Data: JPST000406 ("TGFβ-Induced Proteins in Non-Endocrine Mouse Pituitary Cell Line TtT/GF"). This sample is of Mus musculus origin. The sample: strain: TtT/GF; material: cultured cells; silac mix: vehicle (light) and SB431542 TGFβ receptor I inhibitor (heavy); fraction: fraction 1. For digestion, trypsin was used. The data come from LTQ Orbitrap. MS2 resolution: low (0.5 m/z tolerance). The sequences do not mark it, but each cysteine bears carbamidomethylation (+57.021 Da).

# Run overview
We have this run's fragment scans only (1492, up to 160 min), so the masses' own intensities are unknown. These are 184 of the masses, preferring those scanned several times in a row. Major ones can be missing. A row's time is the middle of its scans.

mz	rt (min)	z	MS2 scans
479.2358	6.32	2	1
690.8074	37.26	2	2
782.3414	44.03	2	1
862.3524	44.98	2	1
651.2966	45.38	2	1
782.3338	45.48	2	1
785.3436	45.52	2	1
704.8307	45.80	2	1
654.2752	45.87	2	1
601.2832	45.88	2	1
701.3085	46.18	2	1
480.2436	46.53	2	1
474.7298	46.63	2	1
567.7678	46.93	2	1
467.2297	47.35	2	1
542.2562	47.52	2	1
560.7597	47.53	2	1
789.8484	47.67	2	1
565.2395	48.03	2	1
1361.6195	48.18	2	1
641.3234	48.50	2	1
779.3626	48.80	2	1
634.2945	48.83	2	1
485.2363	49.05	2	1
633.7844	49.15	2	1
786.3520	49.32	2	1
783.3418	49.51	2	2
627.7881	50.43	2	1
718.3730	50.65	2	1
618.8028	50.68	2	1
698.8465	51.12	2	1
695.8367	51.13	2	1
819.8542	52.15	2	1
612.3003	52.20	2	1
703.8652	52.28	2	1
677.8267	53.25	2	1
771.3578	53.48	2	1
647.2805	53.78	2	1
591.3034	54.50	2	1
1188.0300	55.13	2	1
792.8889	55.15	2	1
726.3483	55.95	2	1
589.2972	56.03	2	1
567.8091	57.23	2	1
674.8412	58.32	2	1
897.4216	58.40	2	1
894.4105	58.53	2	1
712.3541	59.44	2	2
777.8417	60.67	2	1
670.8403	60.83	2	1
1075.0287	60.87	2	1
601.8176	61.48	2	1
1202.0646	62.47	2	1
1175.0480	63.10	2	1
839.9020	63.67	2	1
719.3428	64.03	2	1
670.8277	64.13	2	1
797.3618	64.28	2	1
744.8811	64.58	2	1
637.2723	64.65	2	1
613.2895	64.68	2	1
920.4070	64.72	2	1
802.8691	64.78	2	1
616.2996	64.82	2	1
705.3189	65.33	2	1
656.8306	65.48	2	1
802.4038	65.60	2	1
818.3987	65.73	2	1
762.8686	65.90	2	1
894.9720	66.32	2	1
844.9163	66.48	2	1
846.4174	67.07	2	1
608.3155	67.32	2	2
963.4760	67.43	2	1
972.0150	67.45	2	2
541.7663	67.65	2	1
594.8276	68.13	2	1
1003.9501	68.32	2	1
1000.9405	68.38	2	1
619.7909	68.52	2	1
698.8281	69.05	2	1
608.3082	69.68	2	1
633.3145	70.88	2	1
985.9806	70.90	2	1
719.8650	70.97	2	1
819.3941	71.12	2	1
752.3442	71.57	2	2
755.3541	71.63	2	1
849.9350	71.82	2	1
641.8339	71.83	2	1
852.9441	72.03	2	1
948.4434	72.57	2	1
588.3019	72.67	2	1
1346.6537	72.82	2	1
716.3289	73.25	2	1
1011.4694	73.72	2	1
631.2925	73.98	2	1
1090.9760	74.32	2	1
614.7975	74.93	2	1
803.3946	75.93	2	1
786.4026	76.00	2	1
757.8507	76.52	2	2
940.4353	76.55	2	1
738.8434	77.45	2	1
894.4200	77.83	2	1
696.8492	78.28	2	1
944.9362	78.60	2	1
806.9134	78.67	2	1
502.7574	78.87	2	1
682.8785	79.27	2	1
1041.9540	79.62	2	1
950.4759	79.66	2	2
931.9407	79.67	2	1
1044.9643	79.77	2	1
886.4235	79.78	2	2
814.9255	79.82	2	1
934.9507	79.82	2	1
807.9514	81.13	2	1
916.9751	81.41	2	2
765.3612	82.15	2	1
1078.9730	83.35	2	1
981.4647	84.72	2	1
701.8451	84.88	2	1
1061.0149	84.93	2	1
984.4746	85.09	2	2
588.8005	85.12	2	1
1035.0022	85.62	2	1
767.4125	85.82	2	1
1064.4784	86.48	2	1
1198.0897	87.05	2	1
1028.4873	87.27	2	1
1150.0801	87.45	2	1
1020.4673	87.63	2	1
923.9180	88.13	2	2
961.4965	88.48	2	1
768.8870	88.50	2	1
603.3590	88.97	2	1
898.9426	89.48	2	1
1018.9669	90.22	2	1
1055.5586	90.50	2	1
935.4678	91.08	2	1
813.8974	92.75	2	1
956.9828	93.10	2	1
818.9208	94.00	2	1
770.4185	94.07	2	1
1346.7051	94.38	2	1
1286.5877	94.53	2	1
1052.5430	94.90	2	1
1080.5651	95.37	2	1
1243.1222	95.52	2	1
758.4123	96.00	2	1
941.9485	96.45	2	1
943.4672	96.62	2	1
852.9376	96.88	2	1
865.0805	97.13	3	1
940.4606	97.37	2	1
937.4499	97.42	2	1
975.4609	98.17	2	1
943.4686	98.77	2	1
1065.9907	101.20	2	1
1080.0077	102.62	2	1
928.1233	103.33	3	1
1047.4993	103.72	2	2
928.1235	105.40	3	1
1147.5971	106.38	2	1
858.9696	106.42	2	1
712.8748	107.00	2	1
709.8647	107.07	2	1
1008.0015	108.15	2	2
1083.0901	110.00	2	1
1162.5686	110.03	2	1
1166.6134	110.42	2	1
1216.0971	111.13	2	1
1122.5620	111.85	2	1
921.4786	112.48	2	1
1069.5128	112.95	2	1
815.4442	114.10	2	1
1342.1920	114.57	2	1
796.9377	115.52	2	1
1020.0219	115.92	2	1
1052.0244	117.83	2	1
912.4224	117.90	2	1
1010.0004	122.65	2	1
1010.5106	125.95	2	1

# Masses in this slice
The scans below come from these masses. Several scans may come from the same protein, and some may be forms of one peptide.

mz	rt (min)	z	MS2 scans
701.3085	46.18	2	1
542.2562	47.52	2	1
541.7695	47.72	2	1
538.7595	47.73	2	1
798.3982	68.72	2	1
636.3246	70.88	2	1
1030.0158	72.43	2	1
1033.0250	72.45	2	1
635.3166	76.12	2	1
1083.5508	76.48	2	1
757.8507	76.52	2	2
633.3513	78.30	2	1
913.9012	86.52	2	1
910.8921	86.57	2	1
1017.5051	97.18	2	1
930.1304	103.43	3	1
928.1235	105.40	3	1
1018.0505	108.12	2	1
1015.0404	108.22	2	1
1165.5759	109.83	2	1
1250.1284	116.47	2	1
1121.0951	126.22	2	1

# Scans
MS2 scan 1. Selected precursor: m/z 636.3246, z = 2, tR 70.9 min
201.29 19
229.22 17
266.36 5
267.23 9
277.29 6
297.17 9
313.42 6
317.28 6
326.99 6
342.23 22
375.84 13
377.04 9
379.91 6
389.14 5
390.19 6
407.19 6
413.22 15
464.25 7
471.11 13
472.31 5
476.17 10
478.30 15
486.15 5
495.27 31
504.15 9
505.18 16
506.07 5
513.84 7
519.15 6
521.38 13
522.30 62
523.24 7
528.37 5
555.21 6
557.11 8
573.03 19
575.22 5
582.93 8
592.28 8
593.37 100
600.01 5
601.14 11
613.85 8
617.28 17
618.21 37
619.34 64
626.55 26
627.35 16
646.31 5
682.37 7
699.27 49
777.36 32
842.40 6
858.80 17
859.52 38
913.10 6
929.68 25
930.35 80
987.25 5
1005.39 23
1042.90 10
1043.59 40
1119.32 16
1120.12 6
Leading candidate: DIIACGFDINK(+6.02) 0.99
Protein: Tryptophan--tRNA ligase, cytoplasmic (Wars1, P32921)
Peaks accounted for:
| m/z | ion |
|---|---|
| 201.29 | a2 |
| 229.22 | b2 |
| 267.23 | y2 |
| 342.23 | b3 |
| 413.22 | b4 |
| 478.30 | y4-NH3 |
| 495.27 | y4 |
| 522.30 | y9++ |
| 555.21 | b5-H2O |
| 573.03 | b5 |
| 682.37 | y6-NH3 |
| 699.27 | y6 |
| 777.36 | b7 |
| 842.40 | y7-NH3 |
| 859.52 | y7 |
| 930.35 | y8 |
| 1005.39 | b9 |
| 1043.59 | y9 |
| 1119.32 | b10 |

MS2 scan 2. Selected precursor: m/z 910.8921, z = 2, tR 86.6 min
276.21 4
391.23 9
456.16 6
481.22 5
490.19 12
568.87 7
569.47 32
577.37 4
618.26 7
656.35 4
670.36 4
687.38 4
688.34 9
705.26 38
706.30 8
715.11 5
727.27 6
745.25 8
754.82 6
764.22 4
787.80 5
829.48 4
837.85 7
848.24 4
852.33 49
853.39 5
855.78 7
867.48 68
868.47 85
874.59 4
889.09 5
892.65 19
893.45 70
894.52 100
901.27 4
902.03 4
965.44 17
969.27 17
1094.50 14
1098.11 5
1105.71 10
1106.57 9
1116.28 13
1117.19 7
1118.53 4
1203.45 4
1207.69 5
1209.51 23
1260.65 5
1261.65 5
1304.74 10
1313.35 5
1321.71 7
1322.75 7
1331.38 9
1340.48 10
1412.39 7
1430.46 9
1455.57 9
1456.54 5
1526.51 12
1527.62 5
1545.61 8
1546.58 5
Leading candidate: YMADMDELFSQVDEK 0.99
Protein: E3 ubiquitin-protein ligase CHIP (Stub1, Q9WUD1)
Peaks accounted for:
| m/z | ion |
|---|---|
| 276.21 | y2 |
| 391.23 | y3 |
| 481.22 | b4 |
| 490.19 | y4 |
| 618.26 | y5 |
| 688.34 | y6-NH3 |
| 705.26 | y6 |
| 706.30 | y6 iso1 |
| 727.27 | b6 |
| 829.48 | y14++ |
| 852.33 | y7 |
| 853.39 | y7 iso1 |
| 965.44 | y8 |
| 969.27 | b8 |
| 1094.50 | y9 |
| 1116.28 | b9 |
| 1117.19 | b9 iso1 |
| 1203.45 | b10 |
| 1209.51 | y10 |
| 1313.35 | b11-H2O |
| 1331.38 | b11 |
| 1340.48 | y11 |
| 1430.46 | b12 |
| 1455.57 | y12 |
| 1456.54 | y12 iso1 |
| 1526.51 | y13 |
| 1545.61 | b13 |
| 1546.58 | b13 iso1 |

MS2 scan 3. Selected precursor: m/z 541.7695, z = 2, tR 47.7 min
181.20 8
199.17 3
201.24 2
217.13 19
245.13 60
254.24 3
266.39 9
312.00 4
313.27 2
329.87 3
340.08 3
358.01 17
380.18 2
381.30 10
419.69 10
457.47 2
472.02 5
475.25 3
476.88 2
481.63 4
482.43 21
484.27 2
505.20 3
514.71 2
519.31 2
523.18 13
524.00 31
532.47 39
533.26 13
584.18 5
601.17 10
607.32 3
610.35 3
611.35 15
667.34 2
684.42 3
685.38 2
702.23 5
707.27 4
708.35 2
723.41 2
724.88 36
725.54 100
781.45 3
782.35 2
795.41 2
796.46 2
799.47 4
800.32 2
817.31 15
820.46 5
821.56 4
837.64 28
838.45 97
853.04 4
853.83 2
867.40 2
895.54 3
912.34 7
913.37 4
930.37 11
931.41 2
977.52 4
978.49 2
Leading candidate: DEINETDLK(+6.02) 0.99
Protein: Amino acid transporter heavy chain SLC3A2 (Slc3a2, P10852)
Peaks accounted for:
| m/z | ion |
|---|---|
| 217.13 | a2 |
| 245.13 | b2 |
| 266.39 | y2 |
| 340.08 | b3-H2O |
| 358.01 | b3 |
| 381.30 | y3 |
| 419.69 | y7++ |
| 472.02 | b4 |
| 482.43 | y4 |
| 484.27 | y8++ |
| 532.47 | precursor-H2O++ |
| 584.18 | b5-NH3 |
| 601.17 | b5 |
| 611.35 | y5 |
| 684.42 | b6-H2O |
| 702.23 | b6 |
| 707.27 | y6-H2O |
| 725.54 | y6 |
| 817.31 | b7 |
| 820.46 | y7-H2O |
| 838.45 | y7 |
| 912.34 | b8-H2O |
| 930.37 | b8 |
| 931.41 | b8 iso1 |

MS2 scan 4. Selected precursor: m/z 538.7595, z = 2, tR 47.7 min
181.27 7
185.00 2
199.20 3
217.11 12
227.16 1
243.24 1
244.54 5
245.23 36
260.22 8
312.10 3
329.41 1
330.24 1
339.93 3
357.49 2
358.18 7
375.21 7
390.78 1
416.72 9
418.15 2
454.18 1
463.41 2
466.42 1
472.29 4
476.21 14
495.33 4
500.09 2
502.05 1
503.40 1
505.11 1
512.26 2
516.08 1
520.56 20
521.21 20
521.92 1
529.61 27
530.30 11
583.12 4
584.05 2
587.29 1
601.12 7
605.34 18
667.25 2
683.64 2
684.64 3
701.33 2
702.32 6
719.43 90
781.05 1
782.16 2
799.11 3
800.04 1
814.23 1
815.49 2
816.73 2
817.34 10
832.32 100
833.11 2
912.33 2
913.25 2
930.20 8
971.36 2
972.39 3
Against scan 3, this peptide measures about 6.02 Da lighter. The peaks in common include that scan's b2, b4, b5 and b7. Moved by the same mass: that scan's y2 to 260.22, y3 to 375.21, y4 to 476.21, y5 to 605.34, y6 to 719.43.
Leading candidate: DEINETDLK 0.99
Protein: Amino acid transporter heavy chain SLC3A2 (Slc3a2, P10852)
Peaks accounted for:
| m/z | ion |
|---|---|
| 217.11 | a2 |
| 245.23 | b2 |
| 260.22 | y2 |
| 375.21 | y3 |
| 416.72 | y7++ |
| 472.29 | b4 |
| 476.21 | y4 |
| 529.61 | precursor-H2O++ |
| 601.12 | b5 |
| 605.34 | y5 |
| 701.33 | y6-H2O |
| 719.43 | y6 |
| 817.34 | b7 |
| 832.32 | y7 |

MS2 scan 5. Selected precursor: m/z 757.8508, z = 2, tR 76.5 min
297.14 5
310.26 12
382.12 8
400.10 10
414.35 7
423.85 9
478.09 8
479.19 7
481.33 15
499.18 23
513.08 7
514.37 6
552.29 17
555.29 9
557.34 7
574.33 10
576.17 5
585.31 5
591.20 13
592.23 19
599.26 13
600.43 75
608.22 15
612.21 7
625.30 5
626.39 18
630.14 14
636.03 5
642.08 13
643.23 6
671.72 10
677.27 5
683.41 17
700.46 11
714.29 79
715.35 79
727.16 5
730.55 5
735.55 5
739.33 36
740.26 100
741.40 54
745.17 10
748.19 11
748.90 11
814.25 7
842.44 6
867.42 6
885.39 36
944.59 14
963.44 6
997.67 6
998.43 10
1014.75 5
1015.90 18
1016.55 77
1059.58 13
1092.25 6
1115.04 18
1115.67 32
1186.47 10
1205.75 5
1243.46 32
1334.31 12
Leading candidate: DGVGAVMDSMELER(+6.02) 0.99
Protein: Elongation factor G, mitochondrial (Gfm1, Q8K0D5)
Peaks accounted for:
| m/z | ion |
|---|---|
| 310.26 | y2 |
| 382.12 | b5-H2O |
| 400.10 | b5 |
| 481.33 | b6-H2O |
| 499.18 | b6 |
| 552.29 | y4 |
| 612.21 | b7-H2O |
| 630.14 | b7 |
| 671.72 | y12++ |
| 683.41 | y5 |
| 700.46 | y13++ |
| 727.16 | b8-H2O |
| 745.17 | b8 |
| 748.90 | precursor-H2O++ |
| 814.25 | b9-H2O |
| 867.42 | y7-H2O |
| 885.39 | y7 |
| 963.44 | b10 |
| 998.43 | y8-H2O |
| 1016.55 | y8 |
| 1092.25 | b11 |
| 1115.67 | y9 |
| 1186.47 | y10 |
| 1243.46 | y11 |
| 1334.31 | b13 |

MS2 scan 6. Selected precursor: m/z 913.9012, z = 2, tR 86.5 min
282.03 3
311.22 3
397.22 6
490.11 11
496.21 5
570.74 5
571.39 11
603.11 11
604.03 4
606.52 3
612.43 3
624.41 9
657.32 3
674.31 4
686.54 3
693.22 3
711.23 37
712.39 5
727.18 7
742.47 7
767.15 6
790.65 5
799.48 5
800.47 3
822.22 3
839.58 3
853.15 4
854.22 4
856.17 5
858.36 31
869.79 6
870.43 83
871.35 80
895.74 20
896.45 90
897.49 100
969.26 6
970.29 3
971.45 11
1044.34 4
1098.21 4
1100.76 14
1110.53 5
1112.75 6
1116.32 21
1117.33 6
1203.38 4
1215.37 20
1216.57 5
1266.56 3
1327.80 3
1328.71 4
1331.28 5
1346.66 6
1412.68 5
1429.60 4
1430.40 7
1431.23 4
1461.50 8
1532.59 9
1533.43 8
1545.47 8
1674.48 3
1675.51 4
Relative to scan 2, the neutral mass is about 6.02 Da heavier. Recurring here: that scan's b6, b8, b9, b10, b11, b12 and b13. Shifted by that mass: scan 2's y2 to 282.03, y3 to 397.22, y4 to 496.21, y5 to 624.41, y6 to 711.23.
Leading candidate: YMADMDELFSQVDEK(+6.02) 0.99
Protein: E3 ubiquitin-protein ligase CHIP (Stub1, Q9WUD1)
Peaks accounted for:
| m/z | ion |
|---|---|
| 282.03 | y2 |
| 397.22 | y3 |
| 496.21 | y4 |
| 624.41 | y5 |
| 693.22 | y6-H2O |
| 711.23 | y6 |
| 712.39 | y6 iso1 |
| 727.18 | b6 |
| 856.17 | b7 |
| 858.36 | y7 |
| 969.26 | b8 |
| 970.29 | b8 iso1 |
| 971.45 | y8 |
| 1116.32 | b9 |
| 1117.33 | b9 iso1 |
| 1203.38 | b10 |
| 1215.37 | y10 |
| 1331.28 | b11 |
| 1346.66 | y11 |
| 1430.40 | b12 |
| 1431.23 | b12 iso1 |
| 1461.50 | y12 |
| 1532.59 | y13 |
| 1533.43 | y13 iso1 |
| 1545.47 | b13 |
| 1674.48 | b14 |
| 1675.51 | b14 iso1 |

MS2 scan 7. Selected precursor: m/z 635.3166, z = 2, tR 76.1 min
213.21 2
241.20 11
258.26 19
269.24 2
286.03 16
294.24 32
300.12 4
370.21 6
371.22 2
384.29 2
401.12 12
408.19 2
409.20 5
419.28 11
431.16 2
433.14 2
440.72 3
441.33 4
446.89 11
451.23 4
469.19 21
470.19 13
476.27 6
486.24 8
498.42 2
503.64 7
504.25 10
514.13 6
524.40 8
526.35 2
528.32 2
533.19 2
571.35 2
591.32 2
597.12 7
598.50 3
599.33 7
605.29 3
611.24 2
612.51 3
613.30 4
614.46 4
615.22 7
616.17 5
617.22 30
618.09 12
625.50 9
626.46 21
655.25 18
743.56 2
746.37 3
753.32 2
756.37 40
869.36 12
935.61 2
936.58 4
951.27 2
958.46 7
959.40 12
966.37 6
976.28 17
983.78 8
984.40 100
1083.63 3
Leading candidate: WVDLTMDDIR(+6.02) 0.99
Protein: Phosphatidylinositol transfer protein alpha isoform (Pitpna, P53810)
Peaks accounted for:
| m/z | ion |
|---|---|
| 286.03 | b2 |
| 294.24 | y2 |
| 401.12 | b3 |
| 409.20 | y3 |
| 486.24 | a4 |
| 514.13 | b4 |
| 524.40 | y4 |
| 615.22 | b5 |
| 626.46 | precursor-H2O++ |
| 655.25 | y5 |
| 746.37 | b6 |
| 756.37 | y6 |
| 869.36 | y7 |
| 958.46 | b8-H2O |
| 966.37 | y8-H2O |
| 976.28 | b8 |
| 984.40 | y8 |
| 1083.63 | y9 |

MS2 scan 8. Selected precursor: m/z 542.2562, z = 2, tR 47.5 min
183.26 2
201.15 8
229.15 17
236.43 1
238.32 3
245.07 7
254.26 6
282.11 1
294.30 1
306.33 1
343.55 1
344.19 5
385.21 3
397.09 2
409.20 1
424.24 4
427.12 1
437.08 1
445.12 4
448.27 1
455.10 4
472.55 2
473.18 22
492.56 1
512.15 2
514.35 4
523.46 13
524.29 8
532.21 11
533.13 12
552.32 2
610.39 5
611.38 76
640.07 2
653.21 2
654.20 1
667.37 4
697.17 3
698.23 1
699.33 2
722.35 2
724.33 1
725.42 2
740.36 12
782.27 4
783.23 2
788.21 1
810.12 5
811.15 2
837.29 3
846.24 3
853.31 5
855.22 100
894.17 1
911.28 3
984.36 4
Leading candidate: VEDEPEFGR(+6.02) 0.99
Protein: Nestin (Nes, Q6P5H2)
Peaks accounted for:
| m/z | ion |
|---|---|
| 201.15 | a2 |
| 229.15 | b2 |
| 238.32 | y2 |
| 344.19 | b3 |
| 385.21 | y3 |
| 445.12 | a4 |
| 455.10 | b4-H2O |
| 473.18 | b4 |
| 514.35 | y4 |
| 533.13 | precursor-H2O++ |
| 611.38 | y5 |
| 699.33 | b6 |
| 740.36 | y6 |
| 837.29 | y7-H2O |
| 846.24 | b7 |
| 855.22 | y7 |
| 984.36 | y8 |

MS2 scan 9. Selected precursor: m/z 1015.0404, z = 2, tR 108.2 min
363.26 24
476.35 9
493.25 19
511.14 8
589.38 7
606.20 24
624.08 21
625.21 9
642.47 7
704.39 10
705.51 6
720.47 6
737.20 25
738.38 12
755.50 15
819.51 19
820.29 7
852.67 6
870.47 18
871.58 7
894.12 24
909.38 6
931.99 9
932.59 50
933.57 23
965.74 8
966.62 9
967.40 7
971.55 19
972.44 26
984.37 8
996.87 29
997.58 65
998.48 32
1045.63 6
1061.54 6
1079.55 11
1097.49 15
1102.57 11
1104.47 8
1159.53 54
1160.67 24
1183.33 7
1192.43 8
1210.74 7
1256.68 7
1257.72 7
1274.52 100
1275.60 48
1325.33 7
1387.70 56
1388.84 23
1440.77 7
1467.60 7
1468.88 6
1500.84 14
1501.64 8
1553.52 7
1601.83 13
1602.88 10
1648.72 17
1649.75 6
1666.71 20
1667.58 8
Leading candidate: ELGQTLIDGGILDDIISEK 0.99
Protein: Utrophin (Utrn, E9Q6R7)
Peaks accounted for:
| m/z | ion |
|---|---|
| 363.26 | y3 |
| 476.35 | y4 |
| 511.14 | b5-H2O |
| 589.38 | y5 |
| 642.47 | b6 |
| 704.39 | y6 |
| 755.50 | b7 |
| 819.51 | y7 |
| 870.47 | b8 |
| 871.58 | b8 iso1 |
| 894.12 | y17++ |
| 909.38 | b9-H2O |
| 932.59 | y8 |
| 933.57 | y8 iso1 |
| 966.62 | b10-H2O |
| 984.37 | b10 |
| 1045.63 | y9 |
| 1079.55 | b11-H2O |
| 1097.49 | b11 |
| 1102.57 | y10 |
| 1159.53 | y11 |
| 1160.67 | y11 iso1 |
| 1210.74 | b12 |
| 1256.68 | y12-H2O |
| 1274.52 | y12 |
| 1275.60 | y12 iso1 |
| 1387.70 | y13 |
| 1388.84 | y13 iso1 |
| 1440.77 | b14 |
| 1500.84 | y14 |
| 1601.83 | y15 |
| 1602.88 | y15 iso1 |
| 1648.72 | b16-H2O |
| 1666.71 | b16 |
| 1667.58 | b16 iso1 |

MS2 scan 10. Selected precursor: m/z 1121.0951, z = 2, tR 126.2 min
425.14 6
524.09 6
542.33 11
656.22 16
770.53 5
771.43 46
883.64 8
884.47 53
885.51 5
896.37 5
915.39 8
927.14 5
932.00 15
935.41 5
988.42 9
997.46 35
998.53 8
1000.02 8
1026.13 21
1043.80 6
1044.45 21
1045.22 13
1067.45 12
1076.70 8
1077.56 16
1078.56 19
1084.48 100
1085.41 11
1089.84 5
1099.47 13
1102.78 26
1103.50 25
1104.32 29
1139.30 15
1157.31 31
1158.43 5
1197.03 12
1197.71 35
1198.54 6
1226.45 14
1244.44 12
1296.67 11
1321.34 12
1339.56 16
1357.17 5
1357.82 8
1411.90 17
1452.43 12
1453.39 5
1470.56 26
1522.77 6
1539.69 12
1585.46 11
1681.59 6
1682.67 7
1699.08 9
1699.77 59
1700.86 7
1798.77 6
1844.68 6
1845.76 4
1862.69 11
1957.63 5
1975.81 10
Leading candidate: ELEAVCQDVLSLLDNYLIK(+6.02) 0.99
Protein: 14-3-3 protein gamma (Ywhag, P61982)
Peaks accounted for:
| m/z | ion |
|---|---|
| 425.14 | b4-H2O |
| 524.09 | b5-H2O |
| 542.33 | y4 or b5 |
| 656.22 | y5 |
| 770.53 | y13++ |
| 771.43 | y6 |
| 884.47 | y7 |
| 885.51 | y7 iso1 |
| 935.41 | y16++ |
| 997.46 | y8 |
| 998.53 | y8 iso1 |
| 1000.02 | y17++ |
| 1044.45 | b9 |
| 1067.45 | y9-NH3 |
| 1084.48 | y9 |
| 1085.41 | y9 iso1 |
| 1139.30 | b10-H2O |
| 1157.31 | b10 |
| 1158.43 | b10 iso1 |
| 1197.71 | y10 |
| 1198.54 | y10 iso1 |
| 1226.45 | b11-H2O |
| 1244.44 | b11 |
| 1296.67 | y11 |
| 1339.56 | b12-H2O |
| 1357.82 | b12 |
| 1411.90 | y12 |
| 1470.56 | b13 |
| 1522.77 | y13-NH3 |
| 1539.69 | y13 |
| 1585.46 | b14 |
| 1699.77 | y14 |
| 1700.86 | y14 iso1 |
| 1798.77 | y15 |
| 1844.68 | b16-H2O |
| 1862.69 | b16 |
| 1975.81 | b17 |

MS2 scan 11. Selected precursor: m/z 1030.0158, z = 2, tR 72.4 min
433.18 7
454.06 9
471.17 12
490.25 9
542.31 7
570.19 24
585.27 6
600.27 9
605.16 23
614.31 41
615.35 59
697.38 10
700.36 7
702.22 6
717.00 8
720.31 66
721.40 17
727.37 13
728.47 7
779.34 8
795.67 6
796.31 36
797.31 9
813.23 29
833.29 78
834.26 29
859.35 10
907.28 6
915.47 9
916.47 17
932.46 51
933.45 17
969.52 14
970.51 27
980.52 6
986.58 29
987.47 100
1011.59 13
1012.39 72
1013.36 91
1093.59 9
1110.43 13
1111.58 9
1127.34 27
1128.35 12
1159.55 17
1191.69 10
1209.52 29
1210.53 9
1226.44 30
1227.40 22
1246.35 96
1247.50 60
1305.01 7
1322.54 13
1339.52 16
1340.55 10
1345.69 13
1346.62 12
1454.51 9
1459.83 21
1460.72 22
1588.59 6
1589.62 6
Leading candidate: VENQENVSNLVIDDTELK 0.99
Protein: Adenylyl cyclase-associated protein 1 (Cap1, P40124)
Peaks accounted for:
| m/z | ion |
|---|---|
| 454.06 | b4-NH3 |
| 471.17 | b4 |
| 490.25 | y4 |
| 600.27 | b5 |
| 605.16 | y5 |
| 702.22 | y6-H2O |
| 720.31 | y6 |
| 721.40 | y6 iso1 |
| 796.31 | b7-NH3 |
| 797.31 | b7-NH3 iso1 |
| 813.23 | b7 |
| 833.29 | y7 |
| 834.26 | y7 iso1 |
| 932.46 | y8 |
| 933.45 | y8 iso1 |
| 980.52 | y17++ |
| 1110.43 | b10-NH3 |
| 1111.58 | b10-NH3 iso1 |
| 1127.34 | b10 |
| 1128.35 | b10 iso1 |
| 1159.55 | y10 |
| 1209.52 | b11-NH3 |
| 1210.53 | b11-NH3 iso1 |
| 1226.44 | b11 |
| 1227.40 | b11 iso1 |
| 1246.35 | y11 |
| 1247.50 | y11 iso1 |
| 1322.54 | b12-NH3 |
| 1339.52 | b12 |
| 1340.55 | b12 iso1 |
| 1345.69 | y12 |
| 1346.62 | y12 iso1 |
| 1454.51 | b13 |
| 1459.83 | y13 |
| 1460.72 | y13 iso1 |
| 1588.59 | y14 |
| 1589.62 | y14 iso1 |

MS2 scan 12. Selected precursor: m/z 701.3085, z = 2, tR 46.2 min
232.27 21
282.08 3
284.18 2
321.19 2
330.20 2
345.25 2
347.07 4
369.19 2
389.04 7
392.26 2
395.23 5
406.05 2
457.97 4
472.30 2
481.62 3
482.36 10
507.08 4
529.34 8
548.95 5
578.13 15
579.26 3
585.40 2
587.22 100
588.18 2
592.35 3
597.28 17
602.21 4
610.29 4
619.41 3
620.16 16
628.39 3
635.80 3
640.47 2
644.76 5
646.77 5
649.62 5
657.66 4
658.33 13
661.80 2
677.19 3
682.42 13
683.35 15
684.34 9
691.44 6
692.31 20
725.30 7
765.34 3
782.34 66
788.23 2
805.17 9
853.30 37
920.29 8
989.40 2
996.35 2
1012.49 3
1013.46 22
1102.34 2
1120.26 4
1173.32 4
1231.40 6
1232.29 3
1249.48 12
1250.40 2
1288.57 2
Leading candidate: LDCCAGQDSLEK(+6.02) 0.99
Protein: Secernin-1 (Scrn1, Q9CZC8)
Peaks accounted for:
| m/z | ion |
|---|---|
| 282.08 | y2 |
| 389.04 | b3 |
| 395.23 | y3 |
| 482.36 | y4 |
| 578.13 | y10-H2O++ |
| 587.22 | y10++ |
| 597.28 | y5 |
| 602.21 | b5-H2O |
| 620.16 | b5 |
| 644.76 | y11++ |
| 677.19 | b6 |
| 692.31 | precursor-H2O++ |
| 725.30 | y6 |
| 765.34 | y7-NH3 |
| 782.34 | y7 |
| 788.23 | b7-NH3 |
| 805.17 | b7 |
| 853.30 | y8 |
| 920.29 | b8 |
| 989.40 | b9-H2O |
| 996.35 | y9-NH3 |
| 1013.46 | y9 |
| 1102.34 | b10-H2O |
| 1120.26 | b10 |
| 1231.40 | b11-H2O |
| 1232.29 | b11-H2O iso1 |
| 1249.48 | b11 |
| 1250.40 | b11 iso1 |
| 1288.57 | y11 |

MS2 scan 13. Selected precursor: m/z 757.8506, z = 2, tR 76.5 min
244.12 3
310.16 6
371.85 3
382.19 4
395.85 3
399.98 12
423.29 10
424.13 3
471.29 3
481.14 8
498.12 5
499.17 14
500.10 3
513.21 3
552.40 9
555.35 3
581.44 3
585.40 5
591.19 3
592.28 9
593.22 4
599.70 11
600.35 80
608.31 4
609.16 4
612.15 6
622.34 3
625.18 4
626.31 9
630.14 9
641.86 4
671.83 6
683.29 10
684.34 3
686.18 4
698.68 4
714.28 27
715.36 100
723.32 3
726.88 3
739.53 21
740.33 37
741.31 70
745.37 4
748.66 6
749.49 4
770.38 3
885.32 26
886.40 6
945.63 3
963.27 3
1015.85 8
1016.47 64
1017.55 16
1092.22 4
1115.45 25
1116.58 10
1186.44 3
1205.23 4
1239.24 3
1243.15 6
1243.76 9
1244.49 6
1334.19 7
Same precursor as scan 5 and at about the same time. Shared peaks include that scan's y4, y5, y7, y8, y9, y10, y11 and y12++.
Leading candidate: DGVGAVMDSMELER(+6.02) 0.99
Protein: Elongation factor G, mitochondrial (Gfm1, Q8K0D5)
Peaks accounted for:
| m/z | ion |
|---|---|
| 244.12 | a3 |
| 310.16 | y2 |
| 382.19 | b5-H2O |
| 399.98 | b5 |
| 423.29 | y3 |
| 424.13 | y3 iso1 |
| 471.29 | a6 |
| 481.14 | b6-H2O |
| 499.17 | b6 |
| 500.10 | b6 iso1 |
| 552.40 | y4 |
| 612.15 | b7-H2O |
| 622.34 | y11++ |
| 630.14 | b7 |
| 671.83 | y12++ |
| 683.29 | y5 |
| 684.34 | y5 iso1 |
| 745.37 | b8 |
| 770.38 | y6 |
| 885.32 | y7 |
| 886.40 | y7 iso1 |
| 963.27 | b10 |
| 1016.47 | y8 |
| 1017.55 | y8 iso1 |
| 1092.22 | b11 |
| 1115.45 | y9 |
| 1116.58 | y9 iso1 |
| 1186.44 | y10 |
| 1243.76 | y11 |

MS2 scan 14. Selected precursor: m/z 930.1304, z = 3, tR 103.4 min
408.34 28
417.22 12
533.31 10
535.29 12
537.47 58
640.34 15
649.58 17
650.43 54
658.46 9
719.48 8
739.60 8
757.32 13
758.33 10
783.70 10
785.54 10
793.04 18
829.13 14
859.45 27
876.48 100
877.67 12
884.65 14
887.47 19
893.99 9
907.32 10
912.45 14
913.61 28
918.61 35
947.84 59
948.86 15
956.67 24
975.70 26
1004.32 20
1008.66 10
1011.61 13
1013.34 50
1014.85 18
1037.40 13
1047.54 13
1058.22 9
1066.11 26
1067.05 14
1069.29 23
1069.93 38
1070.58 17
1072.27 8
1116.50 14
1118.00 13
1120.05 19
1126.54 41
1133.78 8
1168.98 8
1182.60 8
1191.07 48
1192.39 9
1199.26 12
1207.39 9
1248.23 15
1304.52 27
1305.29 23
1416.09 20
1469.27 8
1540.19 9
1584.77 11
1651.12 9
Leading candidate: DCVGPEVENACANPAAGTVILLENLR(+6.02) 0.90
Protein: Phosphoglycerate kinase 1 (Pgk1, P09411)
Peaks accounted for:
| m/z | ion |
|---|---|
| 408.34 | y3 |
| 537.47 | y4 |
| 640.34 | b6-H2O |
| 650.43 | y5 |
| 658.46 | b6 |
| 757.32 | b7 or b14++ |
| 793.04 | b15++ |
| 859.45 | y16++ or y7-NH3 |
| 876.48 | y7 |
| 877.67 | y7 iso1 |
| 907.32 | b18++ |
| 947.84 | b19-H2O++ |
| 975.70 | y8 |
| 1013.34 | b20++ |
| 1066.11 | y20++ |
| 1069.93 | b21++ |
| 1126.54 | b22++ |
| 1133.78 | y10 |
| 1191.07 | b23++ |
| 1248.23 | b24++ or y24-H2O++ |
| 1584.77 | b15 |

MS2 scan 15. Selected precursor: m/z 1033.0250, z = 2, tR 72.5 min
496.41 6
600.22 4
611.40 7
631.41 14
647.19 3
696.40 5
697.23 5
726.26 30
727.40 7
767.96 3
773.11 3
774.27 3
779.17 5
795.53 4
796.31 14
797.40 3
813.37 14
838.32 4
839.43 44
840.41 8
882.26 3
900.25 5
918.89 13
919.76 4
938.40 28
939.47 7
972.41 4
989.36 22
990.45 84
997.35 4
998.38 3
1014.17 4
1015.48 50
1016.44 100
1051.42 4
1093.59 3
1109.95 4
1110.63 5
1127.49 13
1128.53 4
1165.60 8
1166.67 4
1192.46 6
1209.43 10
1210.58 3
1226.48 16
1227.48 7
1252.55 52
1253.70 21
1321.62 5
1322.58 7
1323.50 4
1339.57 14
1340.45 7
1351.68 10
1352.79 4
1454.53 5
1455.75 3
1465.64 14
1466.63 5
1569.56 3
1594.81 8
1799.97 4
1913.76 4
Against scan 11, the neutral mass is about 6.02 Da heavier. Recurring here: scan 11's b5, b7, b10, b11, b12 and b13. Moved by the same mass: scan 11's y4 to 496.41, y5 to 611.40, y6 to 726.26, y7 to 839.43, y8 to 938.40.
Leading candidate: VENQENVSNLVIDDTELK(+6.02) 0.99
Protein: Adenylyl cyclase-associated protein 1 (Cap1, P40124)
Peaks accounted for:
| m/z | ion |
|---|---|
| 496.41 | y4 |
| 600.22 | b5 |
| 611.40 | y5 |
| 696.40 | b6-H2O |
| 726.26 | y6 |
| 727.40 | y6 iso1 |
| 796.31 | b7-NH3 |
| 797.40 | b7-NH3 iso1 |
| 813.37 | b7 |
| 839.43 | y7 |
| 840.41 | y7 iso1 |
| 882.26 | b8-H2O |
| 900.25 | b8 |
| 918.89 | y16++ |
| 938.40 | y8 |
| 939.47 | y8 iso1 |
| 997.35 | b9-NH3 |
| 1051.42 | y9 |
| 1110.63 | b10-NH3 |
| 1127.49 | b10 |
| 1128.53 | b10 iso1 |
| 1165.60 | y10 |
| 1166.67 | y10 iso1 |
| 1209.43 | b11-NH3 |
| 1210.58 | b11-NH3 iso1 |
| 1226.48 | b11 |
| 1227.48 | b11 iso1 |
| 1252.55 | y11 |
| 1253.70 | y11 iso1 |
| 1321.62 | b12-H2O |
| 1322.58 | b12-NH3 |
| 1323.50 | b12-NH3 iso1 |
| 1339.57 | b12 |
| 1340.45 | b12 iso1 |
| 1351.68 | y12 |
| 1352.79 | y12 iso1 |
| 1454.53 | b13 |
| 1465.64 | y13 |
| 1466.63 | y13 iso1 |
| 1569.56 | b14 |
| 1594.81 | y14 |
| 1799.97 | b16 |

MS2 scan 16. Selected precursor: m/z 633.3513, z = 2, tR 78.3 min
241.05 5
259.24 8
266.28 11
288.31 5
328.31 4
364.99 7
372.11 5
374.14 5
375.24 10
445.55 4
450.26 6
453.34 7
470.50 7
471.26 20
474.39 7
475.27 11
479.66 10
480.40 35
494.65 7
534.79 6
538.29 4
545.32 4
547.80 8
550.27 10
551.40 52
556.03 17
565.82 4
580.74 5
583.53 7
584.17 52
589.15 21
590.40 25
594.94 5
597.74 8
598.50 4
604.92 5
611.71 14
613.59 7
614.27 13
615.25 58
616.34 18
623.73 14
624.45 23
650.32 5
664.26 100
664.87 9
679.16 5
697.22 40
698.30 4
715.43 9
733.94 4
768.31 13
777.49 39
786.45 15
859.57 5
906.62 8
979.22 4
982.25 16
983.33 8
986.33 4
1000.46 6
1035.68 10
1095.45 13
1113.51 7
Leading candidate: ETEEILADVLK(+6.02) 0.99
Protein: Eukaryotic translation initiation factor 6 (Eif6, O55135)
Peaks accounted for:
| m/z | ion |
|---|---|
| 266.28 | y2 |
| 471.26 | b4-H2O |
| 480.40 | y4 |
| 551.40 | y5 |
| 624.45 | precursor-H2O++ |
| 715.43 | b6 |
| 777.49 | y7 |
| 786.45 | b7 |
| 906.62 | y8 |
| 1000.46 | b9 |
| 1035.68 | y9 |
| 1113.51 | b10 |

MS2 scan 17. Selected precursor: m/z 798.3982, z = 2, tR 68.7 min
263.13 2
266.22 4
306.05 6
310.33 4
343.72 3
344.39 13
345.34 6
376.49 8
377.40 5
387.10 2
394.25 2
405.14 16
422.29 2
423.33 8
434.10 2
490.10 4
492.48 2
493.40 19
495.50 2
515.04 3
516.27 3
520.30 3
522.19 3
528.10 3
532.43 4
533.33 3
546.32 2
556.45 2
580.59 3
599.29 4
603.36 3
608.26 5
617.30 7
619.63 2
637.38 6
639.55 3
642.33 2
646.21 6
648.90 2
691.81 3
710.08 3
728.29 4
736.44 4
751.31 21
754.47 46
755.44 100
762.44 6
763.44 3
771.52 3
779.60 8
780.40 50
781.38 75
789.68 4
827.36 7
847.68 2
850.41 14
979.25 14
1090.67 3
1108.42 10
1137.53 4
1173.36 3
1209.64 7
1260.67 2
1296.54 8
Leading candidate: EGLSTEEVNDVLER(+6.02) 0.99
Protein: Utrophin (Utrn, E9Q6R7)
Peaks accounted for:
| m/z | ion |
|---|---|
| 387.10 | b4 |
| 405.14 | y3-H2O |
| 423.33 | y3 |
| 522.19 | y4 |
| 599.29 | b6-H2O |
| 617.30 | b6 |
| 637.38 | y5 |
| 648.90 | y11++ |
| 728.29 | b7-H2O |
| 751.31 | y6 |
| 827.36 | b8-H2O |
| 850.41 | y7 |
| 979.25 | y8 |
| 1108.42 | y9 |
| 1173.36 | b11 |
| 1209.64 | y10 |
| 1296.54 | y11 |

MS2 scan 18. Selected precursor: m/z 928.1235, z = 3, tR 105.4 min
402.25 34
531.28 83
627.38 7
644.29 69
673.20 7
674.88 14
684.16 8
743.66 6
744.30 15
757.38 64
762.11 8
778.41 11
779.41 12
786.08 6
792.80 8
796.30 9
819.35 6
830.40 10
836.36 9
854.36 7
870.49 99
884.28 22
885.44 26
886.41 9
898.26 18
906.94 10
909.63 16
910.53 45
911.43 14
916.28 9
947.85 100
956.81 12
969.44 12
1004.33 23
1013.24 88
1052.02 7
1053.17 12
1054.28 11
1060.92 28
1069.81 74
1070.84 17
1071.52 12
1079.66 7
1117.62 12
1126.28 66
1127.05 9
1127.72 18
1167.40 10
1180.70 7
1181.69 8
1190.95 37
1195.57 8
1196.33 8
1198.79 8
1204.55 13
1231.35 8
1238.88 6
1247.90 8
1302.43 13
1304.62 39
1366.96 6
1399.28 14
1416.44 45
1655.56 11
Relative to scan 14, this peptide measures about 6.02 Da lighter. The peaks in common include scan 14's b15++, b21++, b22++ and b23++. Moved by the same mass: scan 14's y3 to 402.25, y4 to 531.28, y5 to 644.29, y7 to 870.49, y8 to 969.44.
Leading candidate: DCVGPEVENACANPAAGTVILLENLR 0.99
Protein: Phosphoglycerate kinase 1 (Pgk1, P09411)
Peaks accounted for:
| m/z | ion |
|---|---|
| 402.25 | y3 |
| 531.28 | y4 |
| 627.38 | y5-NH3 |
| 644.29 | y5 |
| 674.88 | y13-H2O++ |
| 684.16 | y13++ |
| 792.80 | b15++ |
| 819.35 | b16-H2O++ |
| 870.49 | y7 |
| 947.85 | b19-H2O++ |
| 956.81 | b19++ |
| 969.44 | y8 |
| 1013.24 | b20++ or y19++ |
| 1060.92 | b21-H2O++ |
| 1069.81 | b21++ |
| 1071.52 | b10 |
| 1117.62 | b22-H2O++ |
| 1126.28 | b22++ |
| 1127.72 | y10 or y21++ |
| 1180.70 | y11-H2O |
| 1181.69 | y11-NH3 |
| 1190.95 | b23++ |
| 1195.57 | y23-H2O++ |
| 1198.79 | y11 |
| 1204.55 | y23++ |
| 1231.35 | b11 |
| 1247.90 | b24++ |
| 1302.43 | b12 |
| 1304.62 | b25++ |
| 1366.96 | y13 |
| 1416.44 | b13 |
| 1655.56 | b16 |

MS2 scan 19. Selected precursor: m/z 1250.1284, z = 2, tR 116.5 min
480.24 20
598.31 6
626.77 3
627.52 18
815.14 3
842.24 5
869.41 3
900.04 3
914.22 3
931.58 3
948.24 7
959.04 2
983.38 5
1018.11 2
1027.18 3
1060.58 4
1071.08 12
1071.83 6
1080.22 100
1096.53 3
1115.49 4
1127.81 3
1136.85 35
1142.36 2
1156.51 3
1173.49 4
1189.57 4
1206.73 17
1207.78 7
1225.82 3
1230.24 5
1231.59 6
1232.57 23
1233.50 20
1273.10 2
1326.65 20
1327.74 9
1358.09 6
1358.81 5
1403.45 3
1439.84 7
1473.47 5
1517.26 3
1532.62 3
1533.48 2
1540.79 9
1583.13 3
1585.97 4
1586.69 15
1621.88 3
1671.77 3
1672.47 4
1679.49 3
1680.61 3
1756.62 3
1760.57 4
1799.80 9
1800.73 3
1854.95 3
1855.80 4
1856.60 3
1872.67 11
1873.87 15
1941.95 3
Leading candidate: NIIPFDQMTIDDLNEIFPETK(+6.02) 0.99
Protein: ATP synthase peripheral stalk subunit d, mitochondrial (Atp5pd, Q9DCX2)
Peaks accounted for:
| m/z | ion |
|---|---|
| 480.24 | y4 |
| 627.52 | y5 |
| 869.41 | y7 |
| 931.58 | a8 |
| 983.38 | y8 |
| 1060.58 | b9 |
| 1071.08 | y18-H2O++ |
| 1080.22 | y18++ |
| 1096.53 | y9 |
| 1136.85 | y19++ |
| 1156.51 | b10-NH3 |
| 1173.49 | b10 |
| 1326.65 | y11 |
| 1327.74 | y11 iso1 |
| 1439.84 | y12 |
| 1540.79 | y13 |
| 1671.77 | y14 |
| 1799.80 | y15 |
| 1800.73 | y15 iso1 |
| 1854.95 | b16-H2O |
| 1872.67 | b16 |
| 1873.87 | b16 iso1 |

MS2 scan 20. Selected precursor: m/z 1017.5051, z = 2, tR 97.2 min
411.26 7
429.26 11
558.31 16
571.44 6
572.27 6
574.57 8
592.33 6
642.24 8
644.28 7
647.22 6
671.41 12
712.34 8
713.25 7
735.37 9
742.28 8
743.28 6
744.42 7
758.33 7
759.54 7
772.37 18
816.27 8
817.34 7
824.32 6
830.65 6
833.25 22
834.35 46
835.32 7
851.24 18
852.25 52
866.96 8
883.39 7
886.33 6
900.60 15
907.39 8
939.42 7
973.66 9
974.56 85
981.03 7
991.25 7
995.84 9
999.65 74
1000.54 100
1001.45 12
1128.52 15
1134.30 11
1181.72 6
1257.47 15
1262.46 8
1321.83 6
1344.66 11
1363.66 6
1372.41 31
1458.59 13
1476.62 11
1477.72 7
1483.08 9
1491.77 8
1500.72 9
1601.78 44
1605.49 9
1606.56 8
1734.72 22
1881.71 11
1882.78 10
Leading candidate: GYLVTQDELDQTLEEFK(+6.02) 0.99
Protein: DNA-directed RNA polymerases I, II, and III subunit RPABC1 (Polr2e, Q80UW8)
Peaks accounted for:
| m/z | ion |
|---|---|
| 411.26 | y3-H2O |
| 429.26 | y3 |
| 558.31 | y4 |
| 644.28 | b6-H2O |
| 671.41 | y5 |
| 772.37 | y6 |
| 851.24 | y14++ |
| 883.39 | y7-NH3 |
| 900.60 | y7 |
| 907.39 | y15++ |
| 1128.52 | y9 |
| 1134.30 | b10 |
| 1257.47 | y10 |
| 1262.46 | b11 |
| 1363.66 | b12 |
| 1372.41 | y11 |
| 1458.59 | b13-H2O |
| 1476.62 | b13 |
| 1477.72 | b13 iso1 |
| 1500.72 | y12 |
| 1601.78 | y13 |
| 1605.49 | b14 |
| 1606.56 | b14 iso1 |
| 1734.72 | b15 |
| 1881.71 | b16 |
| 1882.78 | b16 iso1 |

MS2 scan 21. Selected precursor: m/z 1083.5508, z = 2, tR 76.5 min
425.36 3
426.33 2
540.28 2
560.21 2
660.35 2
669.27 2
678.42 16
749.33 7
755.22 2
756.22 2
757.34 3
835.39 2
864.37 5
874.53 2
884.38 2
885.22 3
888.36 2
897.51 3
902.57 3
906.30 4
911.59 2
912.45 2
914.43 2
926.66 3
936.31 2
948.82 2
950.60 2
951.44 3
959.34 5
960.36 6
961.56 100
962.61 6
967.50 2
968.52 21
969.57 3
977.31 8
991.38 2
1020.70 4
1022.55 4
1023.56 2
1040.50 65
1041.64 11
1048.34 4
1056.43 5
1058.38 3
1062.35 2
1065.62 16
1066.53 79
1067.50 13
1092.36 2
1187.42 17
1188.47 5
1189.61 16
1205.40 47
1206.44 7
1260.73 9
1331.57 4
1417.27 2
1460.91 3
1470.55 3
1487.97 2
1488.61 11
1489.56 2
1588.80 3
Leading candidate: AIETYQEAADLPDAPTDLVK(+6.02) 0.99
Protein: Aspartyl/asparaginyl beta-hydroxylase (Asph, Q8BSY0)
Peaks accounted for:
| m/z | ion |
|---|---|
| 560.21 | b5-H2O |
| 660.35 | y6-H2O |
| 678.42 | y6 |
| 749.33 | y7 |
| 835.39 | b7 |
| 864.37 | y8 |
| 888.36 | b8-H2O |
| 906.30 | b8 |
| 959.34 | b9-H2O |
| 960.36 | b9-NH3 |
| 961.56 | y9 |
| 962.61 | y9 iso1 |
| 977.31 | b9 |
| 991.38 | y18++ |
| 1056.43 | y10-H2O |
| 1092.36 | b10 |
| 1187.42 | b11-H2O |
| 1189.61 | y11 |
| 1205.40 | b11 |
| 1206.44 | b11 iso1 |
| 1260.73 | y12 |
| 1331.57 | y13 |
| 1470.55 | b14-H2O |
| 1488.61 | b14 |
| 1489.56 | b14 iso1 |
| 1588.80 | y15 |

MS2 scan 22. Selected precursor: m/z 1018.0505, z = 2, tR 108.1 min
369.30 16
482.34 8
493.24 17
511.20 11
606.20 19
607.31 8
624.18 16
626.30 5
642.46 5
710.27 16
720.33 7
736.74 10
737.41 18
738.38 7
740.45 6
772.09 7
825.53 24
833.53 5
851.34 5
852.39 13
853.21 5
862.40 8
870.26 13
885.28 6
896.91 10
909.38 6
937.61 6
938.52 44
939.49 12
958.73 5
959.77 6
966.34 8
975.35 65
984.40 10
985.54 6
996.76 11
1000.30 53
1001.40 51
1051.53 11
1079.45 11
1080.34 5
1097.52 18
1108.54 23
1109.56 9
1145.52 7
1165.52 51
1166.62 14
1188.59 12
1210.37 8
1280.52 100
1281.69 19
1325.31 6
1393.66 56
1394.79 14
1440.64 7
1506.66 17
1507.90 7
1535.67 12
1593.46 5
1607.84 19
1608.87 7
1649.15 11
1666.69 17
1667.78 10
Relative to scan 9, the neutral mass is about 6.02 Da heavier. Recurring here: that scan's b6, b8, b10, b11, b12, b14 and b16. Shifted by that mass: scan 9's y3 to 369.30, y4 to 482.34, y6 to 710.27, y7 to 825.53, y8 to 938.52.
Leading candidate: ELGQTLIDGGILDDIISEK(+6.02) 0.99
Protein: Utrophin (Utrn, E9Q6R7)
Peaks accounted for:
| m/z | ion |
|---|---|
| 369.30 | y3 |
| 482.34 | y4 |
| 511.20 | b5-H2O |
| 624.18 | b6-H2O |
| 642.46 | b6 |
| 710.27 | y6 |
| 737.41 | b7-H2O |
| 825.53 | y7 |
| 852.39 | b8-H2O |
| 870.26 | b8 |
| 896.91 | y17++ |
| 909.38 | b9-H2O |
| 938.52 | y8 |
| 939.49 | y8 iso1 |
| 966.34 | b10-H2O |
| 984.40 | b10 |
| 985.54 | b10 iso1 |
| 1051.53 | y9 |
| 1079.45 | b11-H2O |
| 1097.52 | b11 |
| 1108.54 | y10 |
| 1109.56 | y10 iso1 |
| 1165.52 | y11 |
| 1166.62 | y11 iso1 |
| 1210.37 | b12 |
| 1280.52 | y12 |
| 1281.69 | y12 iso1 |
| 1393.66 | y13 |
| 1394.79 | y13 iso1 |
| 1440.64 | b14 |
| 1506.66 | y14 |
| 1535.67 | b15-H2O |
| 1607.84 | y15 |
| 1608.87 | y15 iso1 |
| 1666.69 | b16 |
| 1667.78 | b16 iso1 |

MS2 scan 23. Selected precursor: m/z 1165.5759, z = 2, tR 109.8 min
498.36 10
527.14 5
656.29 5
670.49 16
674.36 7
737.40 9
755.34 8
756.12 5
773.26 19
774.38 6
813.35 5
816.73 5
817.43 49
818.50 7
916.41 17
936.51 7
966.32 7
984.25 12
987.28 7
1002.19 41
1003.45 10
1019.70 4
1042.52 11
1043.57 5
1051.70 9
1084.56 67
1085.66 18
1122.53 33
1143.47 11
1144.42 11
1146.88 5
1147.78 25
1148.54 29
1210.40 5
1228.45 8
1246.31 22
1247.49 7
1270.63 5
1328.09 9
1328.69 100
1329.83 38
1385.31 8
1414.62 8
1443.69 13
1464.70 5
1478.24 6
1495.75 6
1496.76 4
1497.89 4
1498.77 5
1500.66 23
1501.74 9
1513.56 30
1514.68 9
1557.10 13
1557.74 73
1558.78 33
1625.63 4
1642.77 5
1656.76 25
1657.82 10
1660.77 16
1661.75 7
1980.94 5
Leading candidate: VEESTQVGGDPFPAVFGDFLGR(+6.02) 0.99
Protein: Filamin-C (Flnc, Q8VHX6)
Peaks accounted for:
| m/z | ion |
|---|---|
| 498.36 | y4 |
| 656.29 | b6-H2O |
| 670.49 | y6 |
| 674.36 | b6 |
| 755.34 | b7-H2O |
| 773.26 | b7 |
| 774.38 | b7 iso1 |
| 813.35 | b8-NH3 |
| 817.43 | y7 |
| 818.50 | y7 iso1 |
| 916.41 | y8 |
| 984.25 | b10-H2O |
| 1002.19 | b10 |
| 1042.52 | y20-H2O++ |
| 1051.70 | y20++ |
| 1084.56 | y10 |
| 1085.66 | y10 iso1 |
| 1228.45 | b12-H2O |
| 1328.69 | y12 |
| 1329.83 | y12 iso1 |
| 1414.62 | b14 |
| 1443.69 | y13 |
| 1495.75 | b15-H2O |
| 1500.66 | y14 |
| 1501.74 | y14 iso1 |
| 1513.56 | b15 |
| 1514.68 | b15 iso1 |
| 1557.74 | y15 |
| 1558.78 | y15 iso1 |
| 1642.77 | b16-H2O |
| 1656.76 | y16 |
| 1657.82 | y16 iso1 |
| 1660.77 | b16 |
| 1661.75 | b16 iso1 |

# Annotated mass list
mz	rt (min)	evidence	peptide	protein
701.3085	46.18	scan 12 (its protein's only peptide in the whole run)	LDCCAGQDSLEK(+6.02)	Scrn1 (rests on one peptide)
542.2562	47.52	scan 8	VEDEPEFGR(+6.02)	Nes
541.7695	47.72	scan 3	DEINETDLK(+6.02)	Slc3a2
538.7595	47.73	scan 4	DEINETDLK	Slc3a2
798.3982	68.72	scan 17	EGLSTEEVNDVLER(+6.02)	Utrn
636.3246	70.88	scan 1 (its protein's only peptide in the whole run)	DIIACGFDINK(+6.02)	Wars1 (rests on one peptide)
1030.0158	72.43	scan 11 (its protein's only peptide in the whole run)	VENQENVSNLVIDDTELK	Cap1 (rests on one peptide)
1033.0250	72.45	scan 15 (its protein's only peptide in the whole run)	VENQENVSNLVIDDTELK(+6.02)	Cap1 (rests on one peptide)
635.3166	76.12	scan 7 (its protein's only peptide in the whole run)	WVDLTMDDIR(+6.02)	Pitpna (rests on one peptide)
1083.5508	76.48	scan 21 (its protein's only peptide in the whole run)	AIETYQEAADLPDAPTDLVK(+6.02)	Asph (rests on one peptide)
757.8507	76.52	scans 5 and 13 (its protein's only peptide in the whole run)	DGVGAVMDSMELER(+6.02)	Gfm1 (rests on one peptide)
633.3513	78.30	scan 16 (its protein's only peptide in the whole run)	ETEEILADVLK(+6.02)	Eif6 (rests on one peptide)
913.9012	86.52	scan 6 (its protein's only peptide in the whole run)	YMADMDELFSQVDEK(+6.02)	Stub1 (rests on one peptide)
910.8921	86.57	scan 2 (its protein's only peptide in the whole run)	YMADMDELFSQVDEK	Stub1 (rests on one peptide)
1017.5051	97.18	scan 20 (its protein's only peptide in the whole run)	GYLVTQDELDQTLEEFK(+6.02)	Polr2e (rests on one peptide)
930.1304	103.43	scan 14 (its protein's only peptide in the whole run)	DCVGPEVENACANPAAGTVILLENLR(+6.02)	Pgk1 (rests on one peptide)
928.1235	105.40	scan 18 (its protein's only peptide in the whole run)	DCVGPEVENACANPAAGTVILLENLR	Pgk1 (rests on one peptide)
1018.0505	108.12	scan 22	ELGQTLIDGGILDDIISEK(+6.02)	Utrn
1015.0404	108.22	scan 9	ELGQTLIDGGILDDIISEK	Utrn
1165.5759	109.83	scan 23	VEESTQVGGDPFPAVFGDFLGR(+6.02)	Flnc
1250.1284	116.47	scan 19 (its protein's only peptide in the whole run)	NIIPFDQMTIDDLNEIFPETK(+6.02)	Atp5pd (rests on one peptide)
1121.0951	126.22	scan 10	ELEAVCQDVLSLLDNYLIK(+6.02)	Ywhag

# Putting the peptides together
- Scans 9, 17 and 22: 2 peptides of Utrophin (Utrn, E9Q6R7). These scans cover residues 762-775 and 1292-1310 of its 3430 residues.